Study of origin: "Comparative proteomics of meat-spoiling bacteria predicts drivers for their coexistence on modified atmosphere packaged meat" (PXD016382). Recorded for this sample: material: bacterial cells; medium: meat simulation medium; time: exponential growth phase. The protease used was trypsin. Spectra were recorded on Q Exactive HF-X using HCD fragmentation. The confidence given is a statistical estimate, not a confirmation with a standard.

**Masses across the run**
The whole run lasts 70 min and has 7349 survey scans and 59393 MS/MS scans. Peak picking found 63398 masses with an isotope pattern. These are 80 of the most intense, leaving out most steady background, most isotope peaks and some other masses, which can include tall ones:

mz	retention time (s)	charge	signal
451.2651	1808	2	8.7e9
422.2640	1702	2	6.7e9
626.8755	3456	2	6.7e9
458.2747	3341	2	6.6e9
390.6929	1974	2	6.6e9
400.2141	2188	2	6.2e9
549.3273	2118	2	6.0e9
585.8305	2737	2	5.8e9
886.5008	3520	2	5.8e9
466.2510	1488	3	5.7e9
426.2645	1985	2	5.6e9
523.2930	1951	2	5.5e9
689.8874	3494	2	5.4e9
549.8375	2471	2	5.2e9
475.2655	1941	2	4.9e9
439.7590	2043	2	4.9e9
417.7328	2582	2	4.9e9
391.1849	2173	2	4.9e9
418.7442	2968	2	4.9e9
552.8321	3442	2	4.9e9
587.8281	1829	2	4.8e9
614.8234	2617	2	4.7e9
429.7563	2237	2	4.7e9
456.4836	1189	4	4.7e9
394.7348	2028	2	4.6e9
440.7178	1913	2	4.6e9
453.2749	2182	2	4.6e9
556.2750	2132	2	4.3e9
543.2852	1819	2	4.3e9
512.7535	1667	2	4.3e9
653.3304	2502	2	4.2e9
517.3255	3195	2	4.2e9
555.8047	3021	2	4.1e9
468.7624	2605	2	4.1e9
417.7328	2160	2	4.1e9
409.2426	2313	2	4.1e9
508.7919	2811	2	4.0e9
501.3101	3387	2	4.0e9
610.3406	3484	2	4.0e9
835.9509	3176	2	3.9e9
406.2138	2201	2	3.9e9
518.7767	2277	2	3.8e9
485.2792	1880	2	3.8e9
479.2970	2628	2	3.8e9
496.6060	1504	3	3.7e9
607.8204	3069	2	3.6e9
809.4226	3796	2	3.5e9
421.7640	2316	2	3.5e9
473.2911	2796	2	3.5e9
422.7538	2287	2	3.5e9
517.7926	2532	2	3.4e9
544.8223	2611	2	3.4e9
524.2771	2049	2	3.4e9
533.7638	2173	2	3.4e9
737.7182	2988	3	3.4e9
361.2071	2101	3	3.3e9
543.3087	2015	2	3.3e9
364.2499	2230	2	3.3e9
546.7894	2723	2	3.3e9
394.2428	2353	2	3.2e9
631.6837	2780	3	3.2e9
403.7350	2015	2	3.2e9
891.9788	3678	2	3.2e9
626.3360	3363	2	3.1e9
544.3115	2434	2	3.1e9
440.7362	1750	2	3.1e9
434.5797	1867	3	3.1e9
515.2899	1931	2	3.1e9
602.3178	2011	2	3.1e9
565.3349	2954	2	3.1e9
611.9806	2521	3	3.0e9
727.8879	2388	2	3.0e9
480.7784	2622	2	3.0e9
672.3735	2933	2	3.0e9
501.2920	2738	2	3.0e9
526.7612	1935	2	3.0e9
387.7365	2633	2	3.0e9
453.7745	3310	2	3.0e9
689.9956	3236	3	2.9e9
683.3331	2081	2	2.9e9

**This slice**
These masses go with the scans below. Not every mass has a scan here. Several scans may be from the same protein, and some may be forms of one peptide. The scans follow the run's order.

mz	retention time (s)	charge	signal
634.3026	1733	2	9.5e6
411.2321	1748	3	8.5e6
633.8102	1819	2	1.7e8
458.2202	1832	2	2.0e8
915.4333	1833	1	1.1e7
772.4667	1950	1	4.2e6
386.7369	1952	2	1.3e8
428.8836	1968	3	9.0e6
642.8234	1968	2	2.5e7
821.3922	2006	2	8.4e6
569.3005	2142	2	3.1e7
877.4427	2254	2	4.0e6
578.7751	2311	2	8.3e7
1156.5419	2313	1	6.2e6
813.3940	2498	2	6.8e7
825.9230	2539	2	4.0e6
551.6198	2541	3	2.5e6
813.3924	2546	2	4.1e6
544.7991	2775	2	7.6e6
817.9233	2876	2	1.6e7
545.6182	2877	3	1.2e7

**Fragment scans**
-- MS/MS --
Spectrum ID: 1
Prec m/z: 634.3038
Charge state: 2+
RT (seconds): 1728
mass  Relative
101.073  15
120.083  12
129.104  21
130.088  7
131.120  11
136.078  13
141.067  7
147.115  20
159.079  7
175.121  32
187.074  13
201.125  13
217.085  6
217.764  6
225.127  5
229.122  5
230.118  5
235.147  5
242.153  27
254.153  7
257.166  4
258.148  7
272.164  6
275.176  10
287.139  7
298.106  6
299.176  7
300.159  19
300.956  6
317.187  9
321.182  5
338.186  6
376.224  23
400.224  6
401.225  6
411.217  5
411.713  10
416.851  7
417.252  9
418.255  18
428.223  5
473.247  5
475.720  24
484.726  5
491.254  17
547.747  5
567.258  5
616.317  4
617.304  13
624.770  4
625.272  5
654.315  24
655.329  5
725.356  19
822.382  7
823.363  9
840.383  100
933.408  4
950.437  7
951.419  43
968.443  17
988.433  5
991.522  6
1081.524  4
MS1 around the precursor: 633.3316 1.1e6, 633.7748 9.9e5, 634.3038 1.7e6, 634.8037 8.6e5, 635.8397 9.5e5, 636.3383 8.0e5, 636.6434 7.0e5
Top candidate: ADIQN(deam)AYDTQK (confident, 99%)
Marked peaks:
101.073 → Q immonium
129.104 → y1-H2O
130.088 → y1-NH3
136.078 → Y immonium
147.115 → y1
159.079 → a2
187.074 → b2
201.125 → internal DI-CO
217.085 → internal DT
229.122 → internal DI
230.118 → internal TQ
242.153 → internal IQ
257.166 → y2-H2O
258.148 → y2-NH3
272.164 → a3
275.176 → y2
300.159 → b3
376.224 → y3
400.224 → a4
428.223 → b4
473.247 → y4-H2O
475.720 → y8-H2O++
484.726 → y8++
491.254 → y4
654.315 → y5
725.356 → y6
822.382 → y7-H2O
823.363 → y7-NH3
840.383 → y7
950.437 → y8-H2O
951.419 → y8-NH3
968.443 → y8
1081.524 → y9

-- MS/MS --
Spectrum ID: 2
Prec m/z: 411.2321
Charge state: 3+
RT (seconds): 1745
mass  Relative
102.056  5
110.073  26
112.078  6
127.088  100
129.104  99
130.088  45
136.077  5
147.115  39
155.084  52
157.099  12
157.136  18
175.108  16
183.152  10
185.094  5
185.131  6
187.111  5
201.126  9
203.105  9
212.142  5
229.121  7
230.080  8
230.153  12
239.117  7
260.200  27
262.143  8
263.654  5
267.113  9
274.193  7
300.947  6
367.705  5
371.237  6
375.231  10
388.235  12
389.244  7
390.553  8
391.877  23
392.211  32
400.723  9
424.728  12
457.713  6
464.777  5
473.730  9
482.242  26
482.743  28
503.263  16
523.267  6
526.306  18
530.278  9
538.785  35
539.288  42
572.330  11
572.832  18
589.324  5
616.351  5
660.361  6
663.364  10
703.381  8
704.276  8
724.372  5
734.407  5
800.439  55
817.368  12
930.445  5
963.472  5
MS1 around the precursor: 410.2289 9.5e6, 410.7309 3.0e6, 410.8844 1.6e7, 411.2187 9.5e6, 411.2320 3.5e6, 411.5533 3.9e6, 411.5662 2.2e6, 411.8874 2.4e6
Top candidate: TTTKPSLN(deam)NVR (fairly confident, 85%) or anything else (doubtful, 15%)
Marked peaks:
175.108 → a2
185.094 → b2-H2O
203.105 → b2
274.193 → y2
388.235 → y3
392.211 → y7-NH3++
400.723 → y7++
464.777 → y8++
503.263 → y4
616.351 → y5
703.381 → y6
800.439 → y7

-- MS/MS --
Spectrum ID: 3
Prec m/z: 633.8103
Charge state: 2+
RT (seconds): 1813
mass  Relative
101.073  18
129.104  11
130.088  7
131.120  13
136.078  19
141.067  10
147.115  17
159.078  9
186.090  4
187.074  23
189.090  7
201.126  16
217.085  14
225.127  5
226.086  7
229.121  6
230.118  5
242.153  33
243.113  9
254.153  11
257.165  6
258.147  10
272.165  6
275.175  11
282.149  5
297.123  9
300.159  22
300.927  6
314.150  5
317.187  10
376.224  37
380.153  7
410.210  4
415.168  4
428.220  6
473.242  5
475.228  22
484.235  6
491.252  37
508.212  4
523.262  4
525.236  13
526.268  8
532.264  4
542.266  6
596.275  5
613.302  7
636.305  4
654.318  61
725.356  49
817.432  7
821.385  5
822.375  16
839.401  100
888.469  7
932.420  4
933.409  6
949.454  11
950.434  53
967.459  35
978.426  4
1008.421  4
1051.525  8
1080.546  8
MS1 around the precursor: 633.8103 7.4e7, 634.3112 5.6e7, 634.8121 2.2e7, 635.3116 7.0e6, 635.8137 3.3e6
Relative to scan 1, this peptide measures about 0.99 Da lighter. The peaks in common include scan 1's b3, b4, y1, y2, y3, y4, y5 and y6. Moved by the same mass, divided by the ion's charge: that scan's y7 to 839.401, y8 to 967.459, y8++ to 484.235, y9 to 1080.546.
Top candidate: ADIQNAYDTQK (confident, 99%)
Marked peaks:
101.073 → Q immonium
129.104 → y1-H2O
130.088 → y1-NH3
136.078 → Y immonium
147.115 → y1
159.078 → a2
186.090 → internal NA
187.074 → b2
201.126 → internal DI-CO
229.121 → internal DI
230.118 → internal TQ
242.153 → internal IQ
243.113 → internal QN
257.165 → y2-H2O
258.147 → y2-NH3
272.165 → a3
275.175 → y2
282.149 → b3-H2O
300.159 → b3
314.150 → internal QNA
376.224 → y3
410.210 → b4-H2O
428.220 → b4
473.242 → y4-H2O
475.228 → y8-H2O++
484.235 → y8++
491.252 → y4
508.212 → internal YDTQ
525.236 → b5-NH3
532.264 → y9-NH3++
542.266 → b5
596.275 → b6-NH3
613.302 → b6
636.305 → y5-H2O
654.318 → y5
725.356 → y6
821.385 → y7-H2O
822.375 → y7-NH3
839.401 → y7
949.454 → y8-H2O
950.434 → y8-NH3
967.459 → y8
1080.546 → y9
Likely also present: SEYAAEHGYIK, 2+, precursor 634.31. Ions: b2 217.085, b3 380.153, y7 817.432, y8 888.469, b9 1008.421

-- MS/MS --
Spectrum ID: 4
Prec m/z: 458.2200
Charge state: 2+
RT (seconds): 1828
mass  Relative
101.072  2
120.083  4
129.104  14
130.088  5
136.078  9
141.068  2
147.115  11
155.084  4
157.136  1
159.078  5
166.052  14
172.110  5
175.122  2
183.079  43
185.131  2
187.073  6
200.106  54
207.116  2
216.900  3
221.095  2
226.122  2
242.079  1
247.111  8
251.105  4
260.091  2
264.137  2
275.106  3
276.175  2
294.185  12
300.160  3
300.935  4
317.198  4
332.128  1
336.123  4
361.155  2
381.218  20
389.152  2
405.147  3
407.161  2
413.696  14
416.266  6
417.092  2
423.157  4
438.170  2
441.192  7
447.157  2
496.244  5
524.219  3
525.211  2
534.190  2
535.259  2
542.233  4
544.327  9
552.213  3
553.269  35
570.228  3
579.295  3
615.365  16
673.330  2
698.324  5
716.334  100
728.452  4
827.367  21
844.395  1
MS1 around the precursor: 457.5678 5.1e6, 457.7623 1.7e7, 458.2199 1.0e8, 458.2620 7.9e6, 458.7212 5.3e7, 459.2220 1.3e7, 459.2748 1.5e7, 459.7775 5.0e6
Top candidate: AQYGDSFK (confident, 99%)
Marked peaks:
101.072 → Q immonium
120.083 → F immonium
129.104 → y1-H2O
130.088 → y1-NH3
136.078 → Y immonium
147.115 → y1
172.110 → a2
183.079 → b2-NH3
200.106 → b2
221.095 → internal YG
242.079 → internal GDS-H2O
260.091 → internal GDS
276.175 → y2-H2O
294.185 → y2
336.123 → internal YGD
381.218 → y3
407.161 → internal GDSF
413.696 → y7-H2O++
423.157 → internal YGDS
496.244 → y4
535.259 → y5-H2O
553.269 → y5
698.324 → y6-H2O
716.334 → y6
827.367 → y7-NH3
844.395 → y7
Likely also present: GEIAQVAAR, 2+, precursor 457.76. Ions: y1 175.122, b2 187.073, b3 300.160, y3 317.198, y4 416.266, y5 544.327, y6 615.365, y7 728.452

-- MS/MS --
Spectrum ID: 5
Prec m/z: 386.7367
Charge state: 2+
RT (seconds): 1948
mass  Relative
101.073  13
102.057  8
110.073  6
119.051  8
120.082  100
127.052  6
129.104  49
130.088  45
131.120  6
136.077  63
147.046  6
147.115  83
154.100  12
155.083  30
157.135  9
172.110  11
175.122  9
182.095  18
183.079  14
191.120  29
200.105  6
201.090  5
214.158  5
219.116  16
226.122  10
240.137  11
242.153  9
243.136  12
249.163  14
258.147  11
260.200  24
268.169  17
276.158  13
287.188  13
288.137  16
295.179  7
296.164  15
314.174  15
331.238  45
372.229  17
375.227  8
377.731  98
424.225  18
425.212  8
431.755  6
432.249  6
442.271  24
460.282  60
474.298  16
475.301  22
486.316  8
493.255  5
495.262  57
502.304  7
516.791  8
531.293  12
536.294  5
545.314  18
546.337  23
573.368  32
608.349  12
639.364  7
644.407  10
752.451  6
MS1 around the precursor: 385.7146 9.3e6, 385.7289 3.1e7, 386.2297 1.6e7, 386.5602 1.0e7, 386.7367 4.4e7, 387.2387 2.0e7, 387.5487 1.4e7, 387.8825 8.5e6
Top candidate: QAIEALK (confident, 99%)
Marked peaks:
101.073 → a1
102.057 → E immonium
129.104 → y1-H2O
130.088 → y1-NH3
147.115 → y1
172.110 → a2
182.095 → b2-H2O
183.079 → b2-NH3
200.105 → b2
201.090 → internal EA
243.136 → internal IE
260.200 → y2
287.188 → y5++
295.179 → b3-H2O
296.164 → b3-NH3
314.174 → internal AIE
331.238 → y3
377.731 → precursor-H2O++
424.225 → b4-H2O
425.212 → b4-NH3
442.271 → y4-H2O
460.282 → y4
495.262 → b5-H2O
573.368 → y5
608.349 → b6-H2O
644.407 → y6

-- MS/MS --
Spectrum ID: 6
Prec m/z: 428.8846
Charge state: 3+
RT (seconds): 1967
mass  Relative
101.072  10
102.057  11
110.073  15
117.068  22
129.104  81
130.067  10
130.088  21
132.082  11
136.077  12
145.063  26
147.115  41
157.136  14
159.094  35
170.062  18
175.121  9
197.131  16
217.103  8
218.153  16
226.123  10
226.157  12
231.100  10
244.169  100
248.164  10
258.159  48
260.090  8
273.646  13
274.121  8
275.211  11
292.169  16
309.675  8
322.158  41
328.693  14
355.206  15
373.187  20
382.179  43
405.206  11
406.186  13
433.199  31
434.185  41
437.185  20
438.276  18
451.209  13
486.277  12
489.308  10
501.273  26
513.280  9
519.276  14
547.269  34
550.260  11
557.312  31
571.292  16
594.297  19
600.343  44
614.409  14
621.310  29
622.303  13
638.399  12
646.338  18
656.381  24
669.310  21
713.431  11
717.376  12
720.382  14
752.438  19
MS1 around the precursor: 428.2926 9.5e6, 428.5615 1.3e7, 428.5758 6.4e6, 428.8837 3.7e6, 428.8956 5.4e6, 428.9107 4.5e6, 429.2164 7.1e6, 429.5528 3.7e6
Top candidate: SGDSWNTVYKK (confident, 99%)
Marked peaks:
117.068 → a2
129.104 → y1-H2O
130.088 → y1-NH3
136.077 → Y immonium
145.063 → b2
147.115 → y1
159.094 → W immonium
260.090 → b3
275.211 → y2
438.276 → y3
513.280 → y8++
638.399 → y5
752.438 → y6

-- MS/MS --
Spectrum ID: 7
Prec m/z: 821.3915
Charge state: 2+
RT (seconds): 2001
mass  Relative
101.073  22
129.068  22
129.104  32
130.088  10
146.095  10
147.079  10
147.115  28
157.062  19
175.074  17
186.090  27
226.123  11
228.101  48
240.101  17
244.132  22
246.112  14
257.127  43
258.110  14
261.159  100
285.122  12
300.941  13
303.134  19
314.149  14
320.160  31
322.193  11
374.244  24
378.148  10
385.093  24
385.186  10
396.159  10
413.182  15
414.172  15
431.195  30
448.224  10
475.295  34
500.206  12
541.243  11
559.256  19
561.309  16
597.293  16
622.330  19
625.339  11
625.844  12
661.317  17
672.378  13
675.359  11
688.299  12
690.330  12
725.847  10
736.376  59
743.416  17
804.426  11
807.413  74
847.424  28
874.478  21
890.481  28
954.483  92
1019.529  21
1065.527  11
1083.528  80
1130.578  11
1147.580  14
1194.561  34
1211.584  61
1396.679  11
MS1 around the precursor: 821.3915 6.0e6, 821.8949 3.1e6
Top candidate: SSAGQQEFANM(ox)TINK (confident, 99%)
Marked peaks:
101.073 → Q immonium
129.068 → internal AG
129.104 → y1-H2O
130.088 → y1-NH3
147.079 → a2
147.115 → y1
157.062 → b2-H2O
175.074 → b2
186.090 → internal GQ
228.101 → b3-H2O
240.101 → internal QE-H2O
244.132 → y2-NH3
246.112 → b3
257.127 → internal QQ
258.110 → internal QE
261.159 → y2
285.122 → b4-H2O
303.134 → b4
314.149 → internal GQQ
374.244 → y3
385.186 → internal AGQQ
413.182 → b5-H2O
414.172 → b5-NH3
431.195 → b5
475.295 → y4
541.243 → b6-H2O
559.256 → b6
597.293 → y10-H2O++
622.330 → y5
661.317 → y11-H2O++
672.378 → y6-CH4SO
688.299 → b7
690.330 → y12-NH3++
725.847 → y13-NH3++
736.376 → y6
743.416 → y7-CH4SO
807.413 → y7
890.481 → y8-CH4SO
954.483 → y8
1019.529 → y9-CH4SO
1065.527 → y9-H2O
1083.528 → y9
1194.561 → y10-NH3
1211.584 → y10
1396.679 → y12

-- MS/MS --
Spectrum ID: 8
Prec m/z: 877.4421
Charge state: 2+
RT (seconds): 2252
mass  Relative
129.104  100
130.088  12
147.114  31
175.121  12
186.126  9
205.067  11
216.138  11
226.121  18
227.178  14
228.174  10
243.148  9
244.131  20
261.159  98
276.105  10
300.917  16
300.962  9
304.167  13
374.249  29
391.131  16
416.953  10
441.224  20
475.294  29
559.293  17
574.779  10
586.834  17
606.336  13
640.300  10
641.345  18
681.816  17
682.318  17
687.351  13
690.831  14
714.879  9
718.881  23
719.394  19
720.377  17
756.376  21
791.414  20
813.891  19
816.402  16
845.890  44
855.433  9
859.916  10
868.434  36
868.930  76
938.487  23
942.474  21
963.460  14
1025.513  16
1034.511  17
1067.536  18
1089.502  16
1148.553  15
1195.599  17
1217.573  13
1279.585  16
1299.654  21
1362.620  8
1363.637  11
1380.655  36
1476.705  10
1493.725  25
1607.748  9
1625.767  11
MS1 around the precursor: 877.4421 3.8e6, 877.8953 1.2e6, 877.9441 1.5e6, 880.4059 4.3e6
Relative to scan 7, the neutral mass is about 112.10 Da heavier. Shared peaks include scan 7's y1, y2, y3 and y4.
Top candidate: KSSAGQQEFANMTINK (confident, 99%)
Marked peaks:
129.104 → y1-H2O
130.088 → y1-NH3
147.114 → y1
216.138 → b2
243.148 → y2-H2O
244.131 → y2-NH3
261.159 → y2
374.249 → y3
475.294 → y4
559.293 → b6
574.779 → b11++
606.336 → y5
640.300 → b12++
681.816 → b13-H2O++
682.318 → y12-NH3++
687.351 → b7
690.831 → y12++
720.377 → y6
791.414 → y7
816.402 → b8
868.434 → precursor-H2O++
868.930 → precursor-NH3++
938.487 → y8
963.460 → b9
1034.511 → b10
1067.536 → y9
1148.553 → b11
1195.599 → y10
1279.585 → b12
1362.620 → b13-H2O
1363.637 → y12-NH3
1380.655 → y12
1476.705 → b14-NH3
1493.725 → b14
1607.748 → b15
1625.767 → y15

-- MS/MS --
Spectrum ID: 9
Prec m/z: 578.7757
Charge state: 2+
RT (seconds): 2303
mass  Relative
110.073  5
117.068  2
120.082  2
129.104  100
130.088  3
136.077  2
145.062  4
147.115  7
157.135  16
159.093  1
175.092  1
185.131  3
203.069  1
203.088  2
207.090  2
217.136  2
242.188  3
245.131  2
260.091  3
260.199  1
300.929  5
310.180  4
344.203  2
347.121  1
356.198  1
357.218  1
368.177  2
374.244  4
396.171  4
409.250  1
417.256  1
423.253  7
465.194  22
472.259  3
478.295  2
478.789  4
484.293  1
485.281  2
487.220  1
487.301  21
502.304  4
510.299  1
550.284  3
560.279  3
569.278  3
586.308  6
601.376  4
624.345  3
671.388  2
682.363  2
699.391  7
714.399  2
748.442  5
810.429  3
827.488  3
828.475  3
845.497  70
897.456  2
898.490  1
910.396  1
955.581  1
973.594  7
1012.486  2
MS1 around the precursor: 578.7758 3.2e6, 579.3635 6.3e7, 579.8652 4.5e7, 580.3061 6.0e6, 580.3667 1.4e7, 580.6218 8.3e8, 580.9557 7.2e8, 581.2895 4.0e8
Against scan 6, the neutral mass is about 128.10 Da lighter. Recurring here: scan 6's b2, b3 and y1. Moved by the same mass: scan 6's y3 to 310.180 (y2 here), y5 to 510.299 (y4 here), y6 to 624.345 (y5 here).
Top candidate: SGDSWNTVYK (fairly confident, 90%)
Marked peaks:
117.068 → a2
129.104 → y1-H2O
130.088 → y1-NH3
136.077 → Y immonium
145.062 → b2
147.115 → y1
159.093 → W immonium
260.091 → b3
310.180 → y2
347.121 → b4
409.250 → y3
510.299 → y4
624.345 → y5
810.429 → y6
897.456 → y7
1012.486 → y8

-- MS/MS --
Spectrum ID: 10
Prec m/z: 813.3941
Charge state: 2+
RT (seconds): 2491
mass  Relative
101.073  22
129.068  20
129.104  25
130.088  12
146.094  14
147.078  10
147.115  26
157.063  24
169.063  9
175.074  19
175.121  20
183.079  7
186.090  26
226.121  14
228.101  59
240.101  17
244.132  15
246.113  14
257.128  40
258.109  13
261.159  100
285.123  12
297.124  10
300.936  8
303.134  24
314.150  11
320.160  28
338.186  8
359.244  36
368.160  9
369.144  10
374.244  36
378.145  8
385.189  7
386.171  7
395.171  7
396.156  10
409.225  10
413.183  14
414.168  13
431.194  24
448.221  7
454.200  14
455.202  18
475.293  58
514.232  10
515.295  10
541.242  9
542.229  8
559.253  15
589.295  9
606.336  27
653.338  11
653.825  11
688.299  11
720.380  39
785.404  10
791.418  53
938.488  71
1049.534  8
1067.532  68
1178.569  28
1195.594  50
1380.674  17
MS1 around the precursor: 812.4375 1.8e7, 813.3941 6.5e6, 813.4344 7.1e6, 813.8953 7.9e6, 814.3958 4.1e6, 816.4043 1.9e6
Against scan 7, the neutral mass is about 15.99 Da lighter. The peaks in common include scan 7's b4, b5, b6, b7, y1, y2, y3 and y4. Shifted by that mass: that scan's y5 to 606.336, y6 to 720.380, y7 to 791.418, y8 to 938.488, y9 to 1067.532.
Top candidate: SSAGQQEFANMTINK (confident, 99%)
Marked peaks:
101.073 → Q immonium
129.068 → internal AG
129.104 → y1-H2O
130.088 → y1-NH3
147.078 → a2
147.115 → y1
157.063 → b2-H2O
175.074 → b2
186.090 → internal GQ
228.101 → b3-H2O
244.132 → y2-NH3
246.113 → b3
257.128 → internal QQ
261.159 → y2
285.123 → b4-H2O
303.134 → b4
314.150 → internal GQQ
368.160 → internal QQE-H2O
374.244 → y3
385.189 → internal AGQQ
386.171 → internal QQE
413.183 → b5-H2O
414.168 → b5-NH3
431.194 → b5
475.293 → y4
541.242 → b6-H2O
542.229 → b6-NH3
559.253 → b6
589.295 → y10-H2O++
606.336 → y5
688.299 → b7
720.380 → y6
791.418 → y7
938.488 → y8
1067.532 → y9
1178.569 → y10-NH3
1195.594 → y10
1380.674 → y12

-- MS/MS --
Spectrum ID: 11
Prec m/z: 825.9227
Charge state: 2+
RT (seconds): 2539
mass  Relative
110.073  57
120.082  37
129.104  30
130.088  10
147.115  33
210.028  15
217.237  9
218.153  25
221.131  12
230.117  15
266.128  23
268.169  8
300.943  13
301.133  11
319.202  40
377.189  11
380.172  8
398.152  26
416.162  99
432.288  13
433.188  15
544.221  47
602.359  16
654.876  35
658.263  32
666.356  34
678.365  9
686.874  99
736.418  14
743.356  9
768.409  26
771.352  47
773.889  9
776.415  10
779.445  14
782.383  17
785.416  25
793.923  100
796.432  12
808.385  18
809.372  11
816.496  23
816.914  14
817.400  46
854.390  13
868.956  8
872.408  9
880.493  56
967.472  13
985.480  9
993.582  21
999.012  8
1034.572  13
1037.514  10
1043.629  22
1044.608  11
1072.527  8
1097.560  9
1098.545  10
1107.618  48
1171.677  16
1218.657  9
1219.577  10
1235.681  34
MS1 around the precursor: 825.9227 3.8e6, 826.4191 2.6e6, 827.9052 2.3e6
Top candidate: DYHQNITISM(ox)ITAK (confident, 99%)
Marked peaks:
110.073 → H immonium
129.104 → y1-H2O
130.088 → y1-NH3
147.115 → y1
218.153 → y2
266.128 → internal HQ
301.133 → internal YH
319.202 → y3
380.172 → internal HQN
398.152 → b3-H2O
416.162 → b3
432.288 → y4
544.221 → b4
602.359 → y6-CH4SO
654.876 → y12-CH4SO++
658.263 → b5
666.356 → y6
678.365 → y12-NH3++
686.874 → y12++
743.356 → a6
768.409 → y13++
771.352 → b6
779.445 → y7
793.923 → precursor-CH4SO++
816.496 → y8-CH4SO
816.914 → precursor-H2O++
854.390 → b7-H2O
872.408 → b7
880.493 → y8
967.472 → b8-H2O
985.480 → b8
993.582 → y9
1043.629 → y10-CH4SO
1072.527 → b9
1107.618 → y10
1171.677 → y11-CH4SO
1218.657 → y11-NH3
1235.681 → y11

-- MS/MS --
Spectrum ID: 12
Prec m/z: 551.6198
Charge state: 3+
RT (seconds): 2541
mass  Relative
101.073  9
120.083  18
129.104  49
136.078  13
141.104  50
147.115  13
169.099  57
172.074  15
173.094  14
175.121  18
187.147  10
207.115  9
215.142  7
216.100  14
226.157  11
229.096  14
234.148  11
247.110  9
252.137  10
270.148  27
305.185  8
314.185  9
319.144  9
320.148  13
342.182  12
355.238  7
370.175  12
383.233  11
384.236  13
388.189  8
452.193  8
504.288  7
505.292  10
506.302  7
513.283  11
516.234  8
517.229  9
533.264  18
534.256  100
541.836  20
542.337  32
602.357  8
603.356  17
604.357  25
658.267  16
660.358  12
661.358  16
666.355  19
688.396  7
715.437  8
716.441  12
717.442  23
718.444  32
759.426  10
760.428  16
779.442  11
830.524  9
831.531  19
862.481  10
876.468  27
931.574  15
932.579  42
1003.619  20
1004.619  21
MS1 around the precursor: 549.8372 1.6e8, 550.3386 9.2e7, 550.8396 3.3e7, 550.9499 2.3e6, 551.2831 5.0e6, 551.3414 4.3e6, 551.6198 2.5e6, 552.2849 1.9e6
Top candidate: DYHQNITISM(ox)ITAK at M+2 (tentative, 50%) or anything else (tentative, 50%)
Marked peaks:
136.078 → Y immonium
147.115 → y1
658.267 → b5
666.355 → y6
715.437 → y7-CH4SO
716.441 → y7-CH4SO isotope
717.442 → y7-CH4SO 2nd isotope
779.442 → y7
862.481 → y8-H2O

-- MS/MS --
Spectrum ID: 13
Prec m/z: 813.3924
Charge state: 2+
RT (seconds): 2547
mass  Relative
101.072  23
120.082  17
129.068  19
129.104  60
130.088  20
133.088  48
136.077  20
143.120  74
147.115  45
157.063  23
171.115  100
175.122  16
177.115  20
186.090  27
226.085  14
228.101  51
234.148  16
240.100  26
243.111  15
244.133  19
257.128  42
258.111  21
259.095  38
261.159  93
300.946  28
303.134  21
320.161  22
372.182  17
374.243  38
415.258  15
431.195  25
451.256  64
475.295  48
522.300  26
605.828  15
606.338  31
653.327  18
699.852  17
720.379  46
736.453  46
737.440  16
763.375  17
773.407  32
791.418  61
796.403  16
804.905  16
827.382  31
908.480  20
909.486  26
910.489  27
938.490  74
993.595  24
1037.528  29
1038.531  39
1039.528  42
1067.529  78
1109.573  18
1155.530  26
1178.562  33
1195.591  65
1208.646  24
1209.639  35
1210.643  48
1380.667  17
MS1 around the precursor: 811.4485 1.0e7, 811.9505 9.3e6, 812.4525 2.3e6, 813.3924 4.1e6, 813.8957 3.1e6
The same precursor as scan 10. Recurring here: scan 10's y4, y5, y6, y7, y8, y9, y10 and y12.
Top candidate: SSAGQQEFANMTINK (confident, 99%)
Marked peaks:
101.072 → Q immonium
120.082 → F immonium
129.104 → y1-H2O
130.088 → y1-NH3
147.115 → y1
157.063 → b2-H2O
228.101 → b3-H2O
244.133 → y2-NH3
257.128 → internal AGQ
261.159 → y2
303.134 → b4
374.243 → y3
431.195 → b5
475.295 → y4
606.338 → y5
653.327 → y11-H2O++
720.379 → y6
773.407 → y7-H2O
791.418 → y7
938.490 → y8
1067.529 → y9
1178.562 → y10-NH3
1195.591 → y10
1380.667 → y12

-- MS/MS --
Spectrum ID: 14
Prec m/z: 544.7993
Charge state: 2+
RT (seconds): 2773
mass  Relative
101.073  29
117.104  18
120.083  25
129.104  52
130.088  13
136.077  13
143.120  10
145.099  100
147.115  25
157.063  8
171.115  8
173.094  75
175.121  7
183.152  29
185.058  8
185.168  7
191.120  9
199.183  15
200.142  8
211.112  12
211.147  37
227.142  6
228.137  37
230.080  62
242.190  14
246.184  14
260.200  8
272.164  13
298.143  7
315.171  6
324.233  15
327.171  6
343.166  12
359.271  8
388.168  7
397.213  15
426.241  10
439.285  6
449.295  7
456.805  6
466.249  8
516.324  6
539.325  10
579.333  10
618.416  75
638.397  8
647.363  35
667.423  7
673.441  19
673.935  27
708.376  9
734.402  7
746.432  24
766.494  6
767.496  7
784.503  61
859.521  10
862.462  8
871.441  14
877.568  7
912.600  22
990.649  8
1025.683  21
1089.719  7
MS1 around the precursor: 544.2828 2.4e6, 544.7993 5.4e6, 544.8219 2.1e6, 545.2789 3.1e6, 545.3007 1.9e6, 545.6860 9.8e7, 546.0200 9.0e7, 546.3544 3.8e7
Top candidate: NN(deam)LVMNAAIK (leaning, 75%) or N(deam)NLVMNAAIK (doubtful, 20%)
Too few site-determining ions to place the modification firmly.
Marked peaks, assuming the first:
129.104 → y1-H2O
130.088 → y1-NH3
147.115 → y1
230.080 → b2
242.190 → y2-H2O
260.200 → y2
315.171 → a3
343.166 → b3
516.324 → y5
647.363 → y6
746.432 → y7
859.521 → y8

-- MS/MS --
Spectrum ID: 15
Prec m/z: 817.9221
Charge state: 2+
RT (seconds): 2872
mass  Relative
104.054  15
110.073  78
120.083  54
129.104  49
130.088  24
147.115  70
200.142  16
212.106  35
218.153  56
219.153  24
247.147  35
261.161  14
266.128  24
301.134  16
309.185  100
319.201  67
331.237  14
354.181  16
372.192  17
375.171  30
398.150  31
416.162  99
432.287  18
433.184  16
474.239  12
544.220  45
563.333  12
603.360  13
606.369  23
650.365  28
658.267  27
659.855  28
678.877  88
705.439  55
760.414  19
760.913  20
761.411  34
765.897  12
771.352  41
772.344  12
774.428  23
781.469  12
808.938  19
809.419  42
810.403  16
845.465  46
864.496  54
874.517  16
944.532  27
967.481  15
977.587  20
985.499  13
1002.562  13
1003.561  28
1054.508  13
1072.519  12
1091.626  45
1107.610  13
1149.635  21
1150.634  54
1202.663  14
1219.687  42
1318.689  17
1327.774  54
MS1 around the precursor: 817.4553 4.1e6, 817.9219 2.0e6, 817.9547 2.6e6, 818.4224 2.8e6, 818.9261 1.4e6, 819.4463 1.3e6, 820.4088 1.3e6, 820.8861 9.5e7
Against scan 11, this peptide measures about 16.00 Da lighter. The peaks in common include scan 11's b4, b5, b6, b9, y1, y2, y3 and y4. Moved by the same mass: that scan's y6 to 650.365, y8 to 864.496, y9 to 977.587, y10 to 1091.626, y11 to 1219.687.
Top candidate: DYHQNITISMITAK (confident, 99%)
Marked peaks:
104.054 → M immonium
110.073 → H immonium
129.104 → y1-H2O
130.088 → y1-NH3
147.115 → y1
200.142 → y2-H2O
218.153 → y2
266.128 → internal HQ
301.134 → internal YH
319.201 → y3
398.150 → b3-H2O
416.162 → b3
432.287 → y4
544.220 → b4
563.333 → y5
650.365 → y6
658.267 → b5
678.877 → y12++
760.414 → y13++
760.913 → y13++ isotope
761.411 → y13++ 2nd isotope
771.352 → b6
809.419 → precursor-NH3++
864.496 → y8
967.481 → b8-H2O
977.587 → y9
1054.508 → b9-H2O
1072.519 → b9
1091.626 → y10
1202.663 → y11-NH3
1219.687 → y11
Likely also present: IGNSLFEADKVELAK, 2+, precursor 817.45. Ions: y3 331.237, b4 372.192, y9 1002.562, y10 1149.635

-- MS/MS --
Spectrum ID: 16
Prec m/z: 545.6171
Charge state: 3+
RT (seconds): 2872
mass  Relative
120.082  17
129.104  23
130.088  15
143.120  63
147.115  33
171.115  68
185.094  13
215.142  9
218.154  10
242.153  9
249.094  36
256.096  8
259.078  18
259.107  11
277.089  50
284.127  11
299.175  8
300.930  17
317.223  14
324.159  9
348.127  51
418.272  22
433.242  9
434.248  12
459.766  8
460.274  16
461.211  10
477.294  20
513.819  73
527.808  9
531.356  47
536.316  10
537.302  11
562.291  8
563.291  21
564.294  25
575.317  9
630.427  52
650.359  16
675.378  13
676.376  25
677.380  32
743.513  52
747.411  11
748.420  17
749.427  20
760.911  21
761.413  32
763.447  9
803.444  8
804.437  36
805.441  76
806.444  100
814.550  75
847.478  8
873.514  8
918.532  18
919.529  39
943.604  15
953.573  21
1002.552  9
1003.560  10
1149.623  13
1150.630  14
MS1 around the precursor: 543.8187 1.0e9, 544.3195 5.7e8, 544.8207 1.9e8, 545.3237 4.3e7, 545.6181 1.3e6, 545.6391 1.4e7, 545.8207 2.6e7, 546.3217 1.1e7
Same neutral mass as scan 15, at another charge and at about the same time. Recurring here: that scan's y1, y2 and y6.
Top candidate: DYHQNITISMITAK (fairly confident, 90%)
Marked peaks:
129.104 → y1-H2O
130.088 → y1-NH3
147.115 → y1
218.154 → y2
537.302 → y10-H2O++
650.359 → y6
763.447 → y7

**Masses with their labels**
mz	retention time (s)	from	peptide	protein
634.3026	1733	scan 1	ADIQN(deam)AYDTQK	prsA
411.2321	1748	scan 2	TTTKPSLN(deam)NVR	prsA
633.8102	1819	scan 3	ADIQNAYDTQK	prsA
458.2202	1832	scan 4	AQYGDSFK	prsA
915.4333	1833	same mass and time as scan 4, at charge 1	AQYGDSFK	prsA
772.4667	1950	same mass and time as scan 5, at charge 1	QAIEALK	prsA
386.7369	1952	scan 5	QAIEALK	prsA
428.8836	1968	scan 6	SGDSWNTVYKK	prsA
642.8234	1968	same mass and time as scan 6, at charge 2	SGDSWNTVYKK	prsA
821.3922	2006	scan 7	SSAGQQEFANM(ox)TINK	prsA
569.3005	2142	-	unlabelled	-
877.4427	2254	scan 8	KSSAGQQEFANMTINK	prsA
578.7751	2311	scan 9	SGDSWNTVYK	prsA
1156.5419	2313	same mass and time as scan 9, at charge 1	SGDSWNTVYK	prsA
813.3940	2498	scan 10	SSAGQQEFANMTINK	prsA
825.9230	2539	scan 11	DYHQNITISM(ox)ITAK	prsA
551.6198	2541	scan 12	DYHQNITISM(ox)ITAK at M+2 (uncertain)	prsA, if the peptide is right
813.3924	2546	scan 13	SSAGQQEFANMTINK	prsA
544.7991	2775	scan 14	NN(deam)LVMNAAIK (site uncertain)	prsA
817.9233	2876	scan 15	DYHQNITISMITAK	prsA
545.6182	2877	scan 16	DYHQNITISMITAK	prsA

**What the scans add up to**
- Scans 1, 2, 3, 4, 5, 6, 7, 8, 9, 10, 11, 13, 14, 15 and 16: 10 peptides of Foldase protein PrsA (prsA, A0A9Q3XSH7). These scans cover residues 47-62, 75-93, 112-121, 137-150, 157-174 and 235-245 of its 302 residues. Scan 12 may belong here too.